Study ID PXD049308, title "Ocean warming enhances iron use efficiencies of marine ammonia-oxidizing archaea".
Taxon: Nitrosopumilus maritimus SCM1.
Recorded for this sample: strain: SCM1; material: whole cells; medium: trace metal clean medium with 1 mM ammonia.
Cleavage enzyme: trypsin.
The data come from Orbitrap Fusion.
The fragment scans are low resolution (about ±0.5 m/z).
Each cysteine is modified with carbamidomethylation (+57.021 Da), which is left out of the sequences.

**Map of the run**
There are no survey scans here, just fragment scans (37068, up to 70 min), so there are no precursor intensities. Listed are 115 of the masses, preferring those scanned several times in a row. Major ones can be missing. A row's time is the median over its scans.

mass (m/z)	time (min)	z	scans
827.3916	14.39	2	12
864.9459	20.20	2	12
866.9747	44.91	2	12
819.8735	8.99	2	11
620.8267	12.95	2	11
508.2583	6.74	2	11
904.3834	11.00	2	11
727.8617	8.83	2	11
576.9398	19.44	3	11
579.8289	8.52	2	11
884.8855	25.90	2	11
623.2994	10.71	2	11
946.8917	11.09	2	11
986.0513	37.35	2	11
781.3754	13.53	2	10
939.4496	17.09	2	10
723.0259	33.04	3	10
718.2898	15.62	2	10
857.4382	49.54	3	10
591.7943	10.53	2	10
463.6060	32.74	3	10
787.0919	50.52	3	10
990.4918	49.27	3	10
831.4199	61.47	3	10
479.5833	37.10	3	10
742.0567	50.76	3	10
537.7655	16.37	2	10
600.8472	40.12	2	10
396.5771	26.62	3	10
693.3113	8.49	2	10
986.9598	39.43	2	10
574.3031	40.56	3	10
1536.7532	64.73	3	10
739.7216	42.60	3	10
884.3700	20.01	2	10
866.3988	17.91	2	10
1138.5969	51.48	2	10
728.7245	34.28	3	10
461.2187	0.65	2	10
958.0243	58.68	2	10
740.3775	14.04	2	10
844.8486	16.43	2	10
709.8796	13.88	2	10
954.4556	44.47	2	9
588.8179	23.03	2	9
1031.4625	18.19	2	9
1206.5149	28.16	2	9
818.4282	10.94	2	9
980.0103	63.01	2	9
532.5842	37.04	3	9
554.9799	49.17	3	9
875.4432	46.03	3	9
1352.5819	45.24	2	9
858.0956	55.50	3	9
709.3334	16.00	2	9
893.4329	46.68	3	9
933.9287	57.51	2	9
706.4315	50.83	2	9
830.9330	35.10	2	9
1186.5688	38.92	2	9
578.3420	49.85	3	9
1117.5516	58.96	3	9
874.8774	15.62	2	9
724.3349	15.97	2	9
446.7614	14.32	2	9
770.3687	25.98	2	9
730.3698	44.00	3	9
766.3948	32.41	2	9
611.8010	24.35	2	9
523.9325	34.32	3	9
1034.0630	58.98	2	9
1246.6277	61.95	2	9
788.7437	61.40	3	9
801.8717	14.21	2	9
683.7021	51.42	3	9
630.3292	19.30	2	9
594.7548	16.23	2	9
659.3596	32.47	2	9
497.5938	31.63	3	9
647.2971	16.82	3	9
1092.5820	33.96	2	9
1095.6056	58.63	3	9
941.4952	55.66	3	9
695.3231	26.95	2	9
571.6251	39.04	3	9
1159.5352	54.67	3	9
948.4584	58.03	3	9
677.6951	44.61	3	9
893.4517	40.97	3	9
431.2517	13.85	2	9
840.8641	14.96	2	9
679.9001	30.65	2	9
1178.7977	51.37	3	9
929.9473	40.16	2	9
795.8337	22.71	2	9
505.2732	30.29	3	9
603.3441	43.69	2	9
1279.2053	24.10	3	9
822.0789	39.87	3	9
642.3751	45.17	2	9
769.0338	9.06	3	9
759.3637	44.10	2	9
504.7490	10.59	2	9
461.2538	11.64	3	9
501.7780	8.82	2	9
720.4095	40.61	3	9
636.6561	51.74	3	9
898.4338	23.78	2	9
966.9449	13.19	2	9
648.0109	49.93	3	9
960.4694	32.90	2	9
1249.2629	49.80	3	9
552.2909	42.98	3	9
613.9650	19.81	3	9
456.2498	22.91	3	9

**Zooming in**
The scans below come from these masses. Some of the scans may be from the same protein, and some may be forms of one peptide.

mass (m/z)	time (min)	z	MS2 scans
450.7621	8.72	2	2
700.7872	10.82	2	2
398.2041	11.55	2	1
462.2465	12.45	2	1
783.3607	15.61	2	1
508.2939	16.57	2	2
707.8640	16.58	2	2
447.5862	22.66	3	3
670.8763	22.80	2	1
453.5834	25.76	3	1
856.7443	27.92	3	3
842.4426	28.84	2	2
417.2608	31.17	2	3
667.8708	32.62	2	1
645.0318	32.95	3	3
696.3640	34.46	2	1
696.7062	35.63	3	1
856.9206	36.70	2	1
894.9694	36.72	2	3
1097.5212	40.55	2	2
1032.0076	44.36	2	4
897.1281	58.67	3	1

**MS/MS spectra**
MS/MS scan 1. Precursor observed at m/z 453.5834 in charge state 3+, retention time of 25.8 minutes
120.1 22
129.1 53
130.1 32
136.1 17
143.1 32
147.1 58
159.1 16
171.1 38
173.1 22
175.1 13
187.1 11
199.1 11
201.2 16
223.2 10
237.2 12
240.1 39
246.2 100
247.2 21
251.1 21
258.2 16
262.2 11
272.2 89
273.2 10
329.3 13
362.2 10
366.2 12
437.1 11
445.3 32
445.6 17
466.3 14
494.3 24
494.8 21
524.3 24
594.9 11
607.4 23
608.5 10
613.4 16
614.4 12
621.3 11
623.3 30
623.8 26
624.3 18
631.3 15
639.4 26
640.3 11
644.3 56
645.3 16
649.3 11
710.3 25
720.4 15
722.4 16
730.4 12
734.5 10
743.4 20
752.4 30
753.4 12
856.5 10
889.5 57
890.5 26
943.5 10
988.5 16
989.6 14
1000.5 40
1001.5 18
Proposed sequence: IGSLVHIDYDVK, probability 0.99
Fragment annotation:
- 147.1: y1
- 246.2: y2
- 524.3: y4
- 639.4: y5
- 752.4: y6
- 889.5: y7
- 445.3: y7++
- 988.5: y8
- 494.8: y8++
- 594.9: y10++
- 623.3: y11++
- 171.1: b2
- 258.2: b3
- 607.4: b6
- 129.1: y1-H2O
- 621.3: y5-H2O
- 240.1: b3-H2O
- 143.1: a2
- 136.1: imm(Y)
- 608.5: b6 isotope
- 640.3: y5 isotope
- 753.4: y6 isotope
- 890.5: y7 isotope

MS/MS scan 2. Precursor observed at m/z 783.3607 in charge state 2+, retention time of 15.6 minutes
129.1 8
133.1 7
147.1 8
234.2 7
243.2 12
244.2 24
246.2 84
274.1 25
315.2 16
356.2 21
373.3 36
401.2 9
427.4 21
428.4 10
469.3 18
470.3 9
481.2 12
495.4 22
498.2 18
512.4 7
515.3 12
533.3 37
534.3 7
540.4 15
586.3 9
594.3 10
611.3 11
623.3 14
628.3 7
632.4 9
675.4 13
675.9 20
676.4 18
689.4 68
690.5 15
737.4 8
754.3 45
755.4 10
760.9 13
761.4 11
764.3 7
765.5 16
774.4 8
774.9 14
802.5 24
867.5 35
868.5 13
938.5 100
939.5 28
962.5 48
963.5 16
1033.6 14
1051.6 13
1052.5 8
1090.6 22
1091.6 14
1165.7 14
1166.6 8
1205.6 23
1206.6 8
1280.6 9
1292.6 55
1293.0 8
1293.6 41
Proposed sequence: NGNDNIALMQCTSK, probability 0.99
Fragment annotation:
- 147.1: y1
- 234.2: y2
- 495.4: y4
- 623.3: y5
- 754.3: y6
- 867.5: y7
- 938.5: y8
- 1051.6: y9
- 1165.7: y10
- 1280.6: y11
- 401.2: b4
- 515.3: b5
- 628.3: b6
- 129.1: y1-H2O
- 737.4: y6-NH3
- 1033.6: y9-H2O
- 498.2: b5-NH3
- 611.3: b6-NH3
- 373.3: a4
- 774.4: precursor-H2O++
- 755.4: y6 isotope
- 868.5: y7 isotope
- 939.5: y8 isotope
- 1052.5: y9 isotope
- 1166.6: y10 isotope

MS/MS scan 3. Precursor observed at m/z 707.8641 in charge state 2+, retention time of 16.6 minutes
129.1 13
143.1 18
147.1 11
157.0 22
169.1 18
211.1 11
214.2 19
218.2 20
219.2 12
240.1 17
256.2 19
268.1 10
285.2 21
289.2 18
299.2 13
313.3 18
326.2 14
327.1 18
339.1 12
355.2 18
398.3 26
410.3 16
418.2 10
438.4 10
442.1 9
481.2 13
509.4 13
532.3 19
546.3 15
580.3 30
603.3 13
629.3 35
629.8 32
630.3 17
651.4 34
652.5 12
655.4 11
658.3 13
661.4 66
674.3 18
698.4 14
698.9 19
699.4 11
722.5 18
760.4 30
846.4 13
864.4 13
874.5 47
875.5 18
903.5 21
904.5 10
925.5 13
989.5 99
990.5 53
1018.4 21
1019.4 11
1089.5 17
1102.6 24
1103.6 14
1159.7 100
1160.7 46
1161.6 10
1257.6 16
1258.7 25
Proposed sequence: VGVGLDNVDQEAAK, probability 0.99
Fragment annotation:
- 147.1: y1
- 218.2: y2
- 289.2: y3
- 418.2: y4
- 546.3: y5
- 661.4: y6
- 760.4: y7
- 874.5: y8
- 989.5: y9
- 1102.6: y10
- 1159.7: y11
- 580.3: y11++
- 1258.7: y12
- 629.8: y12++
- 658.3: y13++
- 157.0: b2
- 256.2: b3
- 313.3: b4
- 655.4: b7
- 285.2: a4
- 398.3: a5
- 129.1: a2 or y1-H2O
- 698.9: precursor-H2O++
- 875.5: y8 isotope
- 990.5: y9 isotope
- 1103.6: y10 isotope
- 1160.7: y11 isotope

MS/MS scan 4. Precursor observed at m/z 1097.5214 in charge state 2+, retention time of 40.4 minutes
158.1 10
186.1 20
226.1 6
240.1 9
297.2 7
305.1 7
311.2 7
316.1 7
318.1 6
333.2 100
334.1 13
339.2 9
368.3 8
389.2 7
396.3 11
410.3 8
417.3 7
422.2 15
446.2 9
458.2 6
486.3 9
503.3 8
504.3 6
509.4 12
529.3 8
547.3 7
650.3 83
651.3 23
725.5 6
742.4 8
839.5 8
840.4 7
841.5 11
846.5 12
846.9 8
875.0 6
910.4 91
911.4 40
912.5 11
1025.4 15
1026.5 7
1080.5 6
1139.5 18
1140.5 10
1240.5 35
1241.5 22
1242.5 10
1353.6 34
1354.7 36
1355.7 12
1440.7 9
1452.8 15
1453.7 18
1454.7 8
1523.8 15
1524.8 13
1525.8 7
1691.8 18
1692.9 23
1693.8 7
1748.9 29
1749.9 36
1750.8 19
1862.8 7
Proposed sequence: NAFIGPAAVLTNDPYPMCDK, probability 0.99
Fragment annotation:
- 422.2: y3
- 650.3: y5
- 910.4: y7
- 1025.4: y8
- 1139.5: y9
- 1240.5: y10
- 1353.6: y11
- 1452.8: y12
- 1523.8: y13
- 1691.8: y15
- 846.5: y15++
- 1748.9: y16
- 875.0: y16++
- 186.1: b2
- 333.2: b3
- 446.2: b4
- 503.3: b5
- 742.4: b8
- 841.5: b9
- 316.1: b3-NH3
- 486.3: b5-NH3
- 725.5: b8-NH3
- 158.1: a2
- 305.1: a3
- 651.3: y5 isotope
- 911.4: y7 isotope
- 1026.5: y8 isotope
- 1140.5: y9 isotope
- 1241.5: y10 isotope
- 1354.7: y11 isotope
- 1524.8: y13 isotope
- 1692.9: y15 isotope
- 1749.9: y16 isotope

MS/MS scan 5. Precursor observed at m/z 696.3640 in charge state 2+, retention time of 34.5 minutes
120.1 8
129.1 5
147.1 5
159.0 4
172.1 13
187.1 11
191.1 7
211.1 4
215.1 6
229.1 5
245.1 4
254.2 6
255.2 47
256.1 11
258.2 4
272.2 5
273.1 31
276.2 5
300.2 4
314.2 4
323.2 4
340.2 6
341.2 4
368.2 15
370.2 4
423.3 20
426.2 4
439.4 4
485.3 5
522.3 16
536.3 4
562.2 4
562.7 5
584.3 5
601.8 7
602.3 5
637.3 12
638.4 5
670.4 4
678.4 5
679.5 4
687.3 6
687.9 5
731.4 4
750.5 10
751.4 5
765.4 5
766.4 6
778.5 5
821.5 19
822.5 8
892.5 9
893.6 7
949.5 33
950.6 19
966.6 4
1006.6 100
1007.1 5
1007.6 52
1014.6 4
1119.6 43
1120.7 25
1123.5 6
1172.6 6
Proposed sequence: NGTLGGAALDVFEK, probability 0.99
Fragment annotation:
- 147.1: y1
- 276.2: y2
- 423.3: y3
- 522.3: y4
- 637.3: y5
- 750.5: y6
- 821.5: y7
- 892.5: y8
- 949.5: y9
- 1006.6: y10
- 1119.6: y11
- 172.1: b2
- 273.1: b3
- 129.1: y1-H2O
- 258.2: y2-H2O
- 255.2: b3-H2O
- 368.2: b4-H2O
- 426.2: b5-NH3
- 245.1: a3
- 687.3: precursor-H2O++
- 120.1: imm(F)
- 638.4: y5 isotope
- 751.4: y6 isotope
- 822.5: y7 isotope
- 893.6: y8 isotope
- 950.6: y9 isotope
- 1120.7: y11 isotope

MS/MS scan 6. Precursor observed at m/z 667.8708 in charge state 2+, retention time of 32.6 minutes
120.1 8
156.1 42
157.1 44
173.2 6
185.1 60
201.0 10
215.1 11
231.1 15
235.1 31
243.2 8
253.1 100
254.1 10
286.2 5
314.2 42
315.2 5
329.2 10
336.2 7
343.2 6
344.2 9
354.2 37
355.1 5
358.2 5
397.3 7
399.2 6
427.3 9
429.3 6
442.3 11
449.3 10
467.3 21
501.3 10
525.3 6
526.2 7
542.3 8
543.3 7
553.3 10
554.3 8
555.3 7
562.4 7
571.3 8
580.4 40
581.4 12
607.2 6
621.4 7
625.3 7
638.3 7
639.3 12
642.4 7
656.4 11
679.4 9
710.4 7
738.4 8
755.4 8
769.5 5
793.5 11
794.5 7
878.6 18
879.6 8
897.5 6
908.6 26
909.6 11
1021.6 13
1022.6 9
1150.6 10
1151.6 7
Proposed sequence: LAELDNVILTPH, probability 0.99
Fragment annotation:
- 156.1: y1
- 253.1: y2
- 354.2: y3
- 467.3: y4
- 580.4: y5
- 679.4: y6
- 793.5: y7
- 397.3: y7++
- 908.6: y8
- 1021.6: y9
- 1150.6: y10
- 185.1: b2
- 314.2: b3
- 427.3: b4
- 542.3: b5
- 656.4: b6
- 755.4: b7
- 235.1: y2-H2O
- 336.2: y3-H2O
- 449.3: y4-H2O
- 562.4: y5-H2O
- 525.3: b5-NH3
- 638.3: b6-H2O
- 639.3: b6-NH3
- 738.4: b7-NH3
- 157.1: a2
- 286.2: a3
- 399.2: a4
- 355.1: y3 isotope
- 581.4: y5 isotope
- 794.5: y7 isotope
- 909.6: y8 isotope
- 1022.6: y9 isotope

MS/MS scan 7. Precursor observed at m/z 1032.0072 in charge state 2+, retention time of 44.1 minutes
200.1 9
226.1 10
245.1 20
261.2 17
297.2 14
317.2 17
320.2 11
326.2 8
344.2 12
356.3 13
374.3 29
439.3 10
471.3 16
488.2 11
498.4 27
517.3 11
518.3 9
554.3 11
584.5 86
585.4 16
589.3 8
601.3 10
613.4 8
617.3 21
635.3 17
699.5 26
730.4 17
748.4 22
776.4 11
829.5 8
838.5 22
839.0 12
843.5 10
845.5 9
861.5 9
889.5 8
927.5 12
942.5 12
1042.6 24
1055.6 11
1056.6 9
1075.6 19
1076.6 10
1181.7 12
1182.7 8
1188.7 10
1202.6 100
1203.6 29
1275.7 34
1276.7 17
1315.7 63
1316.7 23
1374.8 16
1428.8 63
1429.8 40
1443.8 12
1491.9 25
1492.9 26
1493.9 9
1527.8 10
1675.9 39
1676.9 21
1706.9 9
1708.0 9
Proposed sequence: GFDESVLICDEVDPILNK, probability 0.99
Fragment annotation:
- 261.2: y2
- 374.3: y3
- 584.5: y5
- 699.5: y6
- 927.5: y8
- 1042.6: y9
- 1202.6: y10
- 1315.7: y11
- 1428.8: y12
- 1527.8: y13
- 320.2: b3
- 635.3: b6
- 748.4: b7
- 861.5: b8
- 356.3: y3-H2O
- 617.3: b6-H2O
- 730.4: b7-H2O
- 843.5: b8-H2O
- 585.4: y5 isotope
- 1203.6: y10 isotope
- 1316.7: y11 isotope
- 1429.8: y12 isotope

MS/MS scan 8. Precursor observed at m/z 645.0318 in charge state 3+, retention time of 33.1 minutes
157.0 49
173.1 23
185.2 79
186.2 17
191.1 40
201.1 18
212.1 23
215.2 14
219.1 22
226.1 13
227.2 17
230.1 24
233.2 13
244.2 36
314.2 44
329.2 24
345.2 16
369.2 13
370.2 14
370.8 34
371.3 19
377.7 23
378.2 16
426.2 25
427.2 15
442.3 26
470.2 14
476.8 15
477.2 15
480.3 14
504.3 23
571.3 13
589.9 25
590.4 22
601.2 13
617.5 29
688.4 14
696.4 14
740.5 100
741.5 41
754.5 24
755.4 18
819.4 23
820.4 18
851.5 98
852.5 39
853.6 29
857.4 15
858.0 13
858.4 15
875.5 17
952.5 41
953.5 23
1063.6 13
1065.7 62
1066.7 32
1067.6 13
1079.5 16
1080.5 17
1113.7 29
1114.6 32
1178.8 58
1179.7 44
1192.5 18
Relative to scan 6, the neutral mass is about 598.35 Da heavier. Recurring here: scan 6's b2 and b3. Moved by the same mass: scan 6's y1 to 754.5 (y7 here), y2 to 851.5 (y8 here), y3 to 952.5 (y9 here), y4 to 1065.7 (y10 here), y5 to 1178.8 (y11 here).
Proposed sequence: LAELDNVILTPHIGAQTK, probability 0.99
Fragment annotation:
- 504.3: y5
- 617.5: y6
- 754.5: y7
- 851.5: y8
- 952.5: y9
- 476.8: y9++
- 1065.7: y10
- 1178.8: y11
- 589.9: y11++
- 696.4: y13++
- 185.2: b2
- 314.2: b3
- 852.5: y8 isotope
- 953.5: y9 isotope
- 1066.7: y10 isotope

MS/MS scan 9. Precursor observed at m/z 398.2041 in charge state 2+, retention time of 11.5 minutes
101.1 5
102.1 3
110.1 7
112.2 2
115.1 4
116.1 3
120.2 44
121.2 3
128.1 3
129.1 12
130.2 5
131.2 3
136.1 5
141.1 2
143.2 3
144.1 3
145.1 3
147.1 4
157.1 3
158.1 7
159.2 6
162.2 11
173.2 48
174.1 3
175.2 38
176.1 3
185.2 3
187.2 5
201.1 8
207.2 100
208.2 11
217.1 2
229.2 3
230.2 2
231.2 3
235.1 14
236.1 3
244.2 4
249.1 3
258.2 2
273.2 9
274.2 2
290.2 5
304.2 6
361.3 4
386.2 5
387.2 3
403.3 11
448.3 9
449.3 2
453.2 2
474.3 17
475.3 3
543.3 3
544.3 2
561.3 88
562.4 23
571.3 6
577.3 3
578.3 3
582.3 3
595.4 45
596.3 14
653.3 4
Proposed sequence: SFSALDR, probability 0.99
Fragment annotation:
- 175.2: y1
- 290.2: y2
- 403.3: y3
- 474.3: y4
- 561.3: y5
- 235.1: b2
- 157.1: y1-H2O
- 158.1: y1-NH3
- 273.2: y2-NH3
- 386.2: y3-NH3
- 543.3: y5-H2O
- 217.1: b2-H2O
- 304.2: b3-H2O
- 207.2: a2
- 120.2: imm(F)
- 475.3: y4 isotope
- 562.4: y5 isotope

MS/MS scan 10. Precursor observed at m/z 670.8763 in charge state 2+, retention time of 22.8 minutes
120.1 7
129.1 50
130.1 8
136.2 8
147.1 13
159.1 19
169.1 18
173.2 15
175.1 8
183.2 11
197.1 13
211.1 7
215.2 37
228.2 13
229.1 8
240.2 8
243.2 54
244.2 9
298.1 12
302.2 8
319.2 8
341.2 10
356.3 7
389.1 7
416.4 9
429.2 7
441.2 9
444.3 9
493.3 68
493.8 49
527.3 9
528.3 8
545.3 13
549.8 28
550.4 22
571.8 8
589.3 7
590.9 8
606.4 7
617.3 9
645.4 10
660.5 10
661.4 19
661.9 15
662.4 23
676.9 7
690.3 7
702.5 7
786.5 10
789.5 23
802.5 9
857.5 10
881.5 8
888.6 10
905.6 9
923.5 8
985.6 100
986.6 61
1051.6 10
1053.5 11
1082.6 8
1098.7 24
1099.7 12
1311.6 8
Proposed sequence: EILPVEDELRK, probability 0.99
Fragment annotation:
- 147.1: y1
- 416.4: y3
- 545.3: y4
- 660.5: y5
- 789.5: y6
- 888.6: y7
- 985.6: y8
- 493.3: y8++
- 1098.7: y9
- 549.8: y9++
- 606.4: y10++
- 243.2: b2
- 356.3: b3
- 129.1: y1-H2O
- 527.3: y4-H2O
- 215.2: a2
- 661.9: precursor-H2O++
- 986.6: y8 isotope
- 1099.7: y9 isotope

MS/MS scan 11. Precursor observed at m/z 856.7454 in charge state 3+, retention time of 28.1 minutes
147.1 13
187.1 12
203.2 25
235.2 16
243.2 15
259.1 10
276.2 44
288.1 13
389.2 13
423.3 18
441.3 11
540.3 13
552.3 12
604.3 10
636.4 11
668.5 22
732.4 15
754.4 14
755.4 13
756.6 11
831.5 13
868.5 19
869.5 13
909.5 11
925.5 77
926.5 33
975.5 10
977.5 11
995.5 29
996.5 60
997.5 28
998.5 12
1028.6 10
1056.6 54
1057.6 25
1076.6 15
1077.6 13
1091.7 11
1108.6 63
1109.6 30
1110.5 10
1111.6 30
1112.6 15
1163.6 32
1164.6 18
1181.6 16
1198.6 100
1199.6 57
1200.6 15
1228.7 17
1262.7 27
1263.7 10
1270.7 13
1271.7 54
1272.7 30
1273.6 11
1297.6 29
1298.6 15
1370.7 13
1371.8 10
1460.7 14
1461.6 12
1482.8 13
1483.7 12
Proposed sequence: FQTYKPETIYVSDAGNSDYLEK, probability 0.98
Fragment annotation:
- 147.1: y1
- 389.2: y3
- 552.3: y4
- 754.4: y6
- 868.5: y7
- 925.5: y8
- 996.5: y9
- 1111.6: y10
- 1198.6: y11
- 1297.6: y12
- 1460.7: y13
- 540.3: b4
- 668.5: b5
- 995.5: b8
- 1108.6: b9
- 1271.7: b10
- 636.4: b10++
- 1370.7: b11
- 1181.6: y11-NH3
- 977.5: b8-H2O
- 1091.7: b9-NH3
- 259.1: b2-NH3 or y2-NH3
- 276.2: y2 or b2
- 869.5: y7 isotope
- 926.5: y8 isotope
- 997.5: y9 isotope
- 1109.6: b9 isotope
- 1112.6: y10 isotope
- 1199.6: y11 isotope
- 1272.7: b10 isotope
- 1298.6: y12 isotope
- 1371.8: b11 isotope
- 1461.6: y13 isotope

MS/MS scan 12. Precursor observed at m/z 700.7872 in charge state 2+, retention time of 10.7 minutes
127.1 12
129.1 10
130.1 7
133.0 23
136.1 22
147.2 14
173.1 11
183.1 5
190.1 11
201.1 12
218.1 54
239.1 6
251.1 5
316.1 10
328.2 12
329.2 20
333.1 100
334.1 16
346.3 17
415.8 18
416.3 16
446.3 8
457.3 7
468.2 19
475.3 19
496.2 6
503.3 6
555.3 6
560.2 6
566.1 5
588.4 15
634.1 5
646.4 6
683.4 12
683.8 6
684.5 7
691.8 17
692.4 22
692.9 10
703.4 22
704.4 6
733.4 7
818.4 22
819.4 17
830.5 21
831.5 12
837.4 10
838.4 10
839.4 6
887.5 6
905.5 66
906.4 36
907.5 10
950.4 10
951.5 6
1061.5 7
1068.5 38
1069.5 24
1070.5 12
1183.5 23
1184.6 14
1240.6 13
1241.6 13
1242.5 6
Proposed sequence: CGDYSDDLEQAK, probability 0.99
Fragment annotation:
- 147.2: y1
- 346.3: y3
- 475.3: y4
- 588.4: y5
- 703.4: y6
- 818.4: y7
- 905.5: y8
- 1068.5: y9
- 1183.5: y10
- 1240.6: y11
- 333.1: b3
- 496.2: b4
- 129.1: y1-H2O
- 328.2: y3-H2O
- 329.2: y3-NH3
- 457.3: y4-H2O
- 887.5: y8-H2O
- 316.1: b3-NH3
- 133.0: a1
- 190.1: a2
- 468.2: a4
- 555.3: a5
- 201.1: y2-NH3 or b2-NH3
- 218.1: y2 or b2
- 691.8: precursor-H2O++
- 136.1: imm(Y)
- 704.4: y6 isotope
- 906.4: y8 isotope
- 1069.5: y9 isotope
- 1184.6: y10 isotope
- 1241.6: y11 isotope

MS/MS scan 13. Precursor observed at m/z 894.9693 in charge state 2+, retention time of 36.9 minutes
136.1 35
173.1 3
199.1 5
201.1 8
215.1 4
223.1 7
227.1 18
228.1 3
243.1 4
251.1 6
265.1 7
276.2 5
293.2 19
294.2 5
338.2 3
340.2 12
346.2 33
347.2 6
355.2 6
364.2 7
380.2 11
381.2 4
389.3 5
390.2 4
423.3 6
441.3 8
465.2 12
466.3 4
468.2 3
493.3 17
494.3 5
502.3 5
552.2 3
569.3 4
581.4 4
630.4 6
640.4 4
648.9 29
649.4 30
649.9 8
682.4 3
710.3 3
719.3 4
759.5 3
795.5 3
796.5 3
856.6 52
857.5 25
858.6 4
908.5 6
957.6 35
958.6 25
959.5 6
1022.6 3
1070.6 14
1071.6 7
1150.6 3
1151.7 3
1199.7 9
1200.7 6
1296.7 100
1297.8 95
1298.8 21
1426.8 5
Proposed sequence: ISYEPEITPEQILEK, probability 0.99
Fragment annotation:
- 276.2: y2
- 389.3: y3
- 502.3: y4
- 630.4: y5
- 759.5: y6
- 856.6: y7
- 957.6: y8
- 1070.6: y9
- 1199.7: y10
- 1296.7: y11
- 648.9: y11++
- 201.1: b2
- 364.2: b3
- 493.3: b4
- 719.3: b6
- 346.2: b3-H2O
- 173.1: a2
- 465.2: a4
- 136.1: imm(Y)
- 494.3: b4 isotope
- 857.5: y7 isotope
- 958.6: y8 isotope
- 1071.6: y9 isotope
- 1200.7: y10 isotope
- 1297.8: y11 isotope

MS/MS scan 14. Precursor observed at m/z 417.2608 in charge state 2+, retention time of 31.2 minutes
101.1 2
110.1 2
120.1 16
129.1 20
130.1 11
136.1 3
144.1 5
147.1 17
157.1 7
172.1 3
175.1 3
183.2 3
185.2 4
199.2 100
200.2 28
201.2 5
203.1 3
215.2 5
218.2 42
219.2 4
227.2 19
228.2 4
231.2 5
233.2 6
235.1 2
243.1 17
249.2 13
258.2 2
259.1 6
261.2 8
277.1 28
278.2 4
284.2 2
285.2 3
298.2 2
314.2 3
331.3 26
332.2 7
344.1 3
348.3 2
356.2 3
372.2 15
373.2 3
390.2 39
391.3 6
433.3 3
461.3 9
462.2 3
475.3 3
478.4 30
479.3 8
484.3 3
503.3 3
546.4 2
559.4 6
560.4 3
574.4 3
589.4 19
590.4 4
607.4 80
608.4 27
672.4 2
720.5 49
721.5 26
Proposed sequence: LLEFLAK, probability 0.99
Fragment annotation:
- 147.1: y1
- 218.2: y2
- 331.3: y3
- 478.4: y4
- 607.4: y5
- 720.5: y6
- 227.2: b2
- 356.2: b3
- 503.3: b4
- 129.1: y1-H2O
- 461.3: y4-NH3
- 589.4: y5-H2O
- 199.2: a2
- 475.3: a4
- 120.1: imm(F)
- 462.2: y4-NH3 isotope
- 479.3: y4 isotope
- 608.4: y5 isotope
- 721.5: y6 isotope

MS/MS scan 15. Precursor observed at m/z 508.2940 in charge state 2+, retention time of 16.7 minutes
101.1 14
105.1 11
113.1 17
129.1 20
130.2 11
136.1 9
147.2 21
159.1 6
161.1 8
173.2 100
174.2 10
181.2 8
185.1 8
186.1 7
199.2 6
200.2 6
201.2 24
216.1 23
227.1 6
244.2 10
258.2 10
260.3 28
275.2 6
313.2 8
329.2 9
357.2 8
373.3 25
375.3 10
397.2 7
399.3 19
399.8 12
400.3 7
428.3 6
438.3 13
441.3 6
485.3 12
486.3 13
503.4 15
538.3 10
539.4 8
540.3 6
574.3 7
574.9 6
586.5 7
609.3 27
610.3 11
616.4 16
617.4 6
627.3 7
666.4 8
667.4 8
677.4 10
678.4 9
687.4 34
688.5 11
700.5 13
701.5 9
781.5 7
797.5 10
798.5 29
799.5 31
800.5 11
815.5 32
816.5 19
Proposed sequence: SIQAIQDIK, probability 0.99
Fragment annotation:
- 147.2: y1
- 260.3: y2
- 375.3: y3
- 503.4: y4
- 616.4: y5
- 687.4: y6
- 815.5: y7
- 201.2: b2
- 329.2: b3
- 400.3: b4
- 129.1: y1-H2O
- 357.2: y3-H2O
- 486.3: y4-NH3
- 797.5: y7-H2O
- 798.5: y7-NH3
- 173.2: a2
- 485.3: y4-H2O or a5
- 617.4: y5 isotope
- 688.5: y6 isotope
- 816.5: y7 isotope

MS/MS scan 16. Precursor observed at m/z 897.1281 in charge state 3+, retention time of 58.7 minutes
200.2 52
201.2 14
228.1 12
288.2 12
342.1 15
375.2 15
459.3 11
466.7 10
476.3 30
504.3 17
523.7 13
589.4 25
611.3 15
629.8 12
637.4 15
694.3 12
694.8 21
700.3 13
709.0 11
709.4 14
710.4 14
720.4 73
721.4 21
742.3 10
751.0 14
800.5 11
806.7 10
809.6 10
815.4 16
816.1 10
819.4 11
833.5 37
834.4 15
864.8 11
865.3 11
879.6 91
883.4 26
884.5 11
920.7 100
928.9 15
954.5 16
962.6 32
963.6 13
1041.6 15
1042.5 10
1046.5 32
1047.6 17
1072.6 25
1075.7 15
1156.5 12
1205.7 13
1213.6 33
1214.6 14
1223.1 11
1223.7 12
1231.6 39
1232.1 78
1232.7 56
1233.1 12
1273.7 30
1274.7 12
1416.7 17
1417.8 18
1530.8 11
Proposed sequence: NLPGPDHPFALNPDELELMITSIR, probability 0.99
Fragment annotation:
- 288.2: y2
- 375.2: y3
- 476.3: y4
- 589.4: y5
- 720.4: y6
- 833.5: y7
- 962.6: y8
- 1075.7: y9
- 1416.7: y12
- 709.0: y12++
- 1530.8: y13
- 1232.1: y22++
- 228.1: b2
- 1046.5: b10
- 523.7: b10++
- 1273.7: b12
- 637.4: b12++
- 864.8: b16++
- 928.9: b17++
- 459.3: y4-NH3
- 200.2: a2
- 800.5: a8
- 721.4: y6 isotope
- 834.4: y7 isotope
- 963.6: y8 isotope
- 1047.6: b10 isotope
- 1274.7: b12 isotope
- 1417.8: y12 isotope

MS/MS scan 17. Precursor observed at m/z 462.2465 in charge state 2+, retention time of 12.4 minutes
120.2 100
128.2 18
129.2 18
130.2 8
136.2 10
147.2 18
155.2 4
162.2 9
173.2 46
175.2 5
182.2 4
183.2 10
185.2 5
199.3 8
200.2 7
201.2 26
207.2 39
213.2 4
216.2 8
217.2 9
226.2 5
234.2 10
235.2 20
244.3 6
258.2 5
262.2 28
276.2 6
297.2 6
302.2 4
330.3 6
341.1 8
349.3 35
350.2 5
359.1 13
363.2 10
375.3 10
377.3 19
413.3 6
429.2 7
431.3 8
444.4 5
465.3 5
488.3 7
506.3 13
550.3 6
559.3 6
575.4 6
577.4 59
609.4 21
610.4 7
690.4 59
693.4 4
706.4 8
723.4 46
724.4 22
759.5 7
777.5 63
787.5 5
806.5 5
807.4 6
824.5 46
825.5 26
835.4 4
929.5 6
Proposed sequence: VTNFISDK, probability 0.99
Fragment annotation:
- 147.2: y1
- 262.2: y2
- 349.3: y3
- 609.4: y5
- 723.4: y6
- 824.5: y7
- 201.2: b2
- 575.4: b5
- 777.5: b7
- 129.2: y1-H2O
- 244.3: y2-H2O
- 706.4: y6-NH3
- 806.5: y7-H2O
- 807.4: y7-NH3
- 183.2: b2-H2O
- 297.2: b3-H2O
- 759.5: b7-H2O
- 173.2: a2
- 120.2: imm(F)
- 350.2: y3 isotope
- 610.4: y5 isotope
- 724.4: y6 isotope
- 825.5: y7 isotope

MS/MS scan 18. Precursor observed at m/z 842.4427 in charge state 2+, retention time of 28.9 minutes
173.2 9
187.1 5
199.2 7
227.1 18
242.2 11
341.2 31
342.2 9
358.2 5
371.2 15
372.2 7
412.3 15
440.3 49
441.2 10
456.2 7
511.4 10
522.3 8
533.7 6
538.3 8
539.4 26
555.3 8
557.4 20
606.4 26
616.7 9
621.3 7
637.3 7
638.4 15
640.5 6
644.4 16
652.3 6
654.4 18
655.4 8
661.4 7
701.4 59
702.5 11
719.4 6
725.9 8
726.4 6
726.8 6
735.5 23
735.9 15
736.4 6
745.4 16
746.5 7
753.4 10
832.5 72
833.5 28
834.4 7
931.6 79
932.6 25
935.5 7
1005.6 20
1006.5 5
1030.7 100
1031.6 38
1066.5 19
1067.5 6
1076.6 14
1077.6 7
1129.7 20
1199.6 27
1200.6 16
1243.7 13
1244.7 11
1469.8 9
Proposed sequence: DVPENVVVMGSPATIR, probability 0.99
Fragment annotation:
- 557.4: y5
- 644.4: y6
- 701.4: y7
- 832.5: y8
- 931.6: y9
- 1030.7: y10
- 1129.7: y11
- 1243.7: y12
- 1469.8: y14
- 555.3: b5
- 654.4: b6
- 753.4: b7
- 371.2: y3-H2O
- 539.4: y5-H2O
- 726.4: y14-H2O++
- 538.3: b5-NH3
- 637.3: b6-NH3
- 735.5: b7-H2O
- 187.1: a2
- 655.4: b6 isotope
- 702.5: y7 isotope
- 932.6: y9 isotope
- 1031.6: y10 isotope
- 1244.7: y12 isotope

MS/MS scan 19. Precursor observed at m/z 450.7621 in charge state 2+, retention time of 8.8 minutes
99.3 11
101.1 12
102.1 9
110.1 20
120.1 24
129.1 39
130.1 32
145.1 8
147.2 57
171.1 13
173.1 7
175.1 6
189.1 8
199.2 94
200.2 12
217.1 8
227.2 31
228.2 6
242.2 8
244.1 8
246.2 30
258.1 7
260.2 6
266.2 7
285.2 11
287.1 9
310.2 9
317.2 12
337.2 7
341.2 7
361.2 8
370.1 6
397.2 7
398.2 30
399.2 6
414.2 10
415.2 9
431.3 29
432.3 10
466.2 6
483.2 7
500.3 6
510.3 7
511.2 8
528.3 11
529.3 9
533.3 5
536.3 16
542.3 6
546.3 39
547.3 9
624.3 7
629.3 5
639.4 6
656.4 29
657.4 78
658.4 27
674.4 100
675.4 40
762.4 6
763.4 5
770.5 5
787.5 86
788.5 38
Proposed sequence: ILQDNGLK, probability 0.99
Fragment annotation:
- 147.2: y1
- 260.2: y2
- 317.2: y3
- 431.3: y4
- 546.3: y5
- 674.4: y6
- 787.5: y7
- 227.2: b2
- 129.1: y1-H2O
- 242.2: y2-H2O
- 414.2: y4-NH3
- 528.3: y5-H2O
- 657.4: y6-NH3
- 770.5: y7-NH3
- 337.2: b3-H2O
- 624.3: b6-NH3
- 199.2: a2
- 432.3: y4 isotope
- 547.3: y5 isotope
- 658.4: y6-NH3 isotope
- 675.4: y6 isotope
- 788.5: y7 isotope

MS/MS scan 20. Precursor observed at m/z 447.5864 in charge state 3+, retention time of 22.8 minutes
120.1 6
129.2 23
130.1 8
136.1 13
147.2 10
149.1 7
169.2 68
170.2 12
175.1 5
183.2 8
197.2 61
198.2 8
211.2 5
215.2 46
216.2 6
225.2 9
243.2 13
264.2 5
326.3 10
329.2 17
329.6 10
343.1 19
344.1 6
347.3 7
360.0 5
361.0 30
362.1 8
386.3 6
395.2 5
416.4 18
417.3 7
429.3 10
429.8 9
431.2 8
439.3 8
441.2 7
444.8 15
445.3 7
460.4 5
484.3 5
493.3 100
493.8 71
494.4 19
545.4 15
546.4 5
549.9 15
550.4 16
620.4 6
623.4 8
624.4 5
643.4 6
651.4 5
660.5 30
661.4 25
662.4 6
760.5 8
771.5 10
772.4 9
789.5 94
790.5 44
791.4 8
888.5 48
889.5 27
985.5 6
The same neutral mass as scan 10, in a different charge state and at about the same time. Recurring here: that scan's y3, y4, y5, y6, y7, y8, y8++ and y9++.
Proposed sequence: EILPVEDELRK, probability 0.99
Fragment annotation:
- 147.2: y1
- 416.4: y3
- 545.4: y4
- 660.5: y5
- 789.5: y6
- 395.2: y6++
- 888.5: y7
- 444.8: y7++
- 985.5: y8
- 493.3: y8++
- 329.2: y8+++
- 549.9: y9++
- 243.2: b2
- 129.2: y1-H2O
- 643.4: y5-NH3
- 771.5: y6-H2O
- 386.3: y6-H2O++
- 484.3: y8-H2O++
- 225.2: b2-H2O
- 215.2: a2
- 546.4: y4 isotope
- 790.5: y6 isotope
- 889.5: y7 isotope

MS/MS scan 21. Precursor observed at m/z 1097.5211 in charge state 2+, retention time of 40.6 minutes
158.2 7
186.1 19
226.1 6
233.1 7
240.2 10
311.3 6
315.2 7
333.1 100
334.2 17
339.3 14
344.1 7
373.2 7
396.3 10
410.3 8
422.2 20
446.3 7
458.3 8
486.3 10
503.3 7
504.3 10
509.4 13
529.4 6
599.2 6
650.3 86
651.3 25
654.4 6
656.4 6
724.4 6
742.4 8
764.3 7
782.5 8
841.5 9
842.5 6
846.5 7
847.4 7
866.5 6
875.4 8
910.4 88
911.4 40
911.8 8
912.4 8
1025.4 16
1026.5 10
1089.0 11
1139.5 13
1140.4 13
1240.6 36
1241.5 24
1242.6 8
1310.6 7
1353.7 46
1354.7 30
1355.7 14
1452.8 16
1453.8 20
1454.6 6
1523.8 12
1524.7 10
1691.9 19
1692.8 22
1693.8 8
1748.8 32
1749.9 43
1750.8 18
Same precursor as scan 4 and at about the same time. Recurring here: that scan's y9, y10, y11, y12, y13, y15, y15++ and y16.
Proposed sequence: NAFIGPAAVLTNDPYPMCDK, probability 0.99
Fragment annotation:
- 422.2: y3
- 650.3: y5
- 910.4: y7
- 1025.4: y8
- 1139.5: y9
- 1240.6: y10
- 1353.7: y11
- 1452.8: y12
- 1523.8: y13
- 1691.9: y15
- 846.5: y15++
- 1748.8: y16
- 186.1: b2
- 333.1: b3
- 446.3: b4
- 503.3: b5
- 742.4: b8
- 841.5: b9
- 315.2: b3-H2O
- 486.3: b5-NH3
- 654.4: b7-NH3
- 724.4: b8-H2O
- 158.2: a2
- 651.3: y5 isotope
- 842.5: b9 isotope
- 911.4: y7 isotope
- 1026.5: y8 isotope
- 1241.5: y10 isotope
- 1354.7: y11 isotope
- 1524.7: y13 isotope
- 1692.8: y15 isotope
- 1749.9: y16 isotope

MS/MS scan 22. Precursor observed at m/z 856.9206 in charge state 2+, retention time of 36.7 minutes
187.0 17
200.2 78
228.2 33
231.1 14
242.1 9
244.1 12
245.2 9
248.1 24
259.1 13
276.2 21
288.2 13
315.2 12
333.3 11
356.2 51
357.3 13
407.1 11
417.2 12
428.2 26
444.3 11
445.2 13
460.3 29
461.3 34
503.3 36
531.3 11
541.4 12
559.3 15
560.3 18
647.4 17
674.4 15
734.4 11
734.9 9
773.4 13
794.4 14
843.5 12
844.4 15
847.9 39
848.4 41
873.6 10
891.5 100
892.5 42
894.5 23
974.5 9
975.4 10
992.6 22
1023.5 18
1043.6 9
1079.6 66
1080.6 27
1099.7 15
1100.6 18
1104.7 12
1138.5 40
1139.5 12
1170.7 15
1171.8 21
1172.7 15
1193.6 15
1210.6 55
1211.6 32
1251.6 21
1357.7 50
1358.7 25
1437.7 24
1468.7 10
Proposed sequence: NIQFMSTPFSVQDAK, probability 0.99
Fragment annotation:
- 333.3: y3
- 461.3: y4
- 560.3: y5
- 647.4: y6
- 794.4: y7
- 891.5: y8
- 992.6: y9
- 1079.6: y10
- 1210.6: y11
- 1357.7: y12
- 228.2: b2
- 356.2: b3
- 503.3: b4
- 315.2: y3-H2O
- 444.3: y4-NH3
- 974.5: y9-H2O
- 1193.6: y11-NH3
- 1468.7: y13-NH3
- 200.2: a2
- 847.9: precursor-H2O++
- 357.3: b3 isotope
- 892.5: y8 isotope
- 1080.6: y10 isotope
- 1211.6: y11 isotope
- 1358.7: y12 isotope

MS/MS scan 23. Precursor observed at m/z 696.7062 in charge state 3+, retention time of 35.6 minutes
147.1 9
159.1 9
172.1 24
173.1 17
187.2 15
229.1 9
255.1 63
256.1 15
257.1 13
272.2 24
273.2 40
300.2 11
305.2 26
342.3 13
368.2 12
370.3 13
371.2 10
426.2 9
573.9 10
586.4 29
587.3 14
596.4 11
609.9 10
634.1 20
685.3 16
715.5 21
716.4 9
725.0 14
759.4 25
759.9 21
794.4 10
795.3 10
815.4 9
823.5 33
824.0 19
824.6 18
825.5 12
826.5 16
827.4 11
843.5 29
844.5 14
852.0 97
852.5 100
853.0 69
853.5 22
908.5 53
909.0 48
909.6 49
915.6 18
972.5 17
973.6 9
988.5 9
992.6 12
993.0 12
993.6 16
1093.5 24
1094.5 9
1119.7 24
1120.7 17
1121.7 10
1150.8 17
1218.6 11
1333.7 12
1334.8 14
Compared with scan 5, the neutral mass is about 696.38 Da heavier. Recurring here: that scan's b2, b3 and y1. Shifted by that mass: scan 5's y2 to 972.5 (y9 here), y3 to 1119.7 (y10 here), y4 to 1218.6 (y11 here), y5 to 1333.7 (y12 here).
Proposed sequence: NGTLGGAALDVFEKEPAIGTK, probability 0.99
Fragment annotation:
- 147.1: y1
- 305.2: y3
- 586.4: y6
- 715.5: y7
- 843.5: y8
- 972.5: y9
- 1119.7: y10
- 1218.6: y11
- 609.9: y11++
- 1333.7: y12
- 759.4: y14++
- 823.5: y16++
- 852.0: y17++
- 908.5: y18++
- 172.1: b2
- 273.2: b3
- 826.5: y8-NH3
- 255.1: b3-H2O
- 368.2: b4-H2O
- 426.2: b5-NH3
- 587.3: y6 isotope
- 716.4: y7 isotope
- 827.4: y8-NH3 isotope
- 844.5: y8 isotope
- 973.6: y9 isotope
- 1120.7: y10 isotope

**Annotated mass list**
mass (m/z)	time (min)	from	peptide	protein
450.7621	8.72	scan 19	ILQDNGLK	D-isomer specific 2-hydroxyacid dehydrogenase NAD-binding (A9A1H5)
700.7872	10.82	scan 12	CGDYSDDLEQAK	N-acylneuraminate-9-phosphate synthase (A9A1R0)
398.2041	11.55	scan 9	SFSALDR	N-acylneuraminate-9-phosphate synthase (A9A1R0)
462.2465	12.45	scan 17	VTNFISDK	Acetyltransferase (A9A313)
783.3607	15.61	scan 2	NGNDNIALMQCTSK	N-acylneuraminate-9-phosphate synthase (A9A1R0)
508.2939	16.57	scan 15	SIQAIQDIK	N-acylneuraminate-9-phosphate synthase (A9A1R0)
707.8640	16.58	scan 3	VGVGLDNVDQEAAK	D-isomer specific 2-hydroxyacid dehydrogenase NAD-binding (A9A1H5)
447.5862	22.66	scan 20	EILPVEDELRK	N-acylneuraminate-9-phosphate synthase (A9A1R0)
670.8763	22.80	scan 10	EILPVEDELRK	N-acylneuraminate-9-phosphate synthase (A9A1R0)
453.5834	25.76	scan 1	IGSLVHIDYDVK	Acetyltransferase (A9A313)
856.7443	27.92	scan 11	FQTYKPETIYVSDAGNSDYLEK	N-acylneuraminate-9-phosphate synthase (A9A1R0)
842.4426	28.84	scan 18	DVPENVVVMGSPATIR	Acetyltransferase (A9A313)
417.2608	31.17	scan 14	LLEFLAK	N-acylneuraminate-9-phosphate synthase (A9A1R0)
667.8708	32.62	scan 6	LAELDNVILTPH	D-isomer specific 2-hydroxyacid dehydrogenase NAD-binding (A9A1H5)
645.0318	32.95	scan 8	LAELDNVILTPHIGAQTK	D-isomer specific 2-hydroxyacid dehydrogenase NAD-binding (A9A1H5)
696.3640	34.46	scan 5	NGTLGGAALDVFEK	D-isomer specific 2-hydroxyacid dehydrogenase NAD-binding (A9A1H5)
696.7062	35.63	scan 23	NGTLGGAALDVFEKEPAIGTK	D-isomer specific 2-hydroxyacid dehydrogenase NAD-binding (A9A1H5)
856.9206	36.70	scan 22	NIQFMSTPFSVQDAK	N-acylneuraminate-9-phosphate synthase (A9A1R0)
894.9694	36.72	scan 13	ISYEPEITPEQILEK	D-isomer specific 2-hydroxyacid dehydrogenase NAD-binding (A9A1H5)
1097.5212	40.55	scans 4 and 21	NAFIGPAAVLTNDPYPMCDK	Acetyltransferase (A9A313)
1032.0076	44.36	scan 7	GFDESVLICDEVDPILNK	D-isomer specific 2-hydroxyacid dehydrogenase NAD-binding (A9A1H5)
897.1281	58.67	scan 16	NLPGPDHPFALNPDELELMITSIR	N-acylneuraminate-9-phosphate synthase (A9A1R0)

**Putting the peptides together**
- Scans 1, 4, 17, 18 and 21: 4 peptides of Acetyltransferase (Nmar_0245, A9A313). These scans cover residues 2-9, 36-47, 69-88 and 127-142 of its 158 residues.
- Scans 2, 9, 10, 11, 12, 14, 15, 16, 20 and 22: 9 peptides of N-acylneuraminate-9-phosphate synthase (Nmar_0131, A9A1R0). These scans cover residues 6-12, 25-36, 52-73, 105-119, 140-146, 173-186, 243-266, 278-288 and 293-301 of its 351 residues.
- Scans 3, 5, 6, 7, 8, 13, 19 and 23: 8 peptides of D-isomer specific 2-hydroxyacid dehydrogenase NAD-binding (Nmar_1258, A9A1H5). These scans cover residues 2-42, 74-87 and 250-288 of its 310 residues.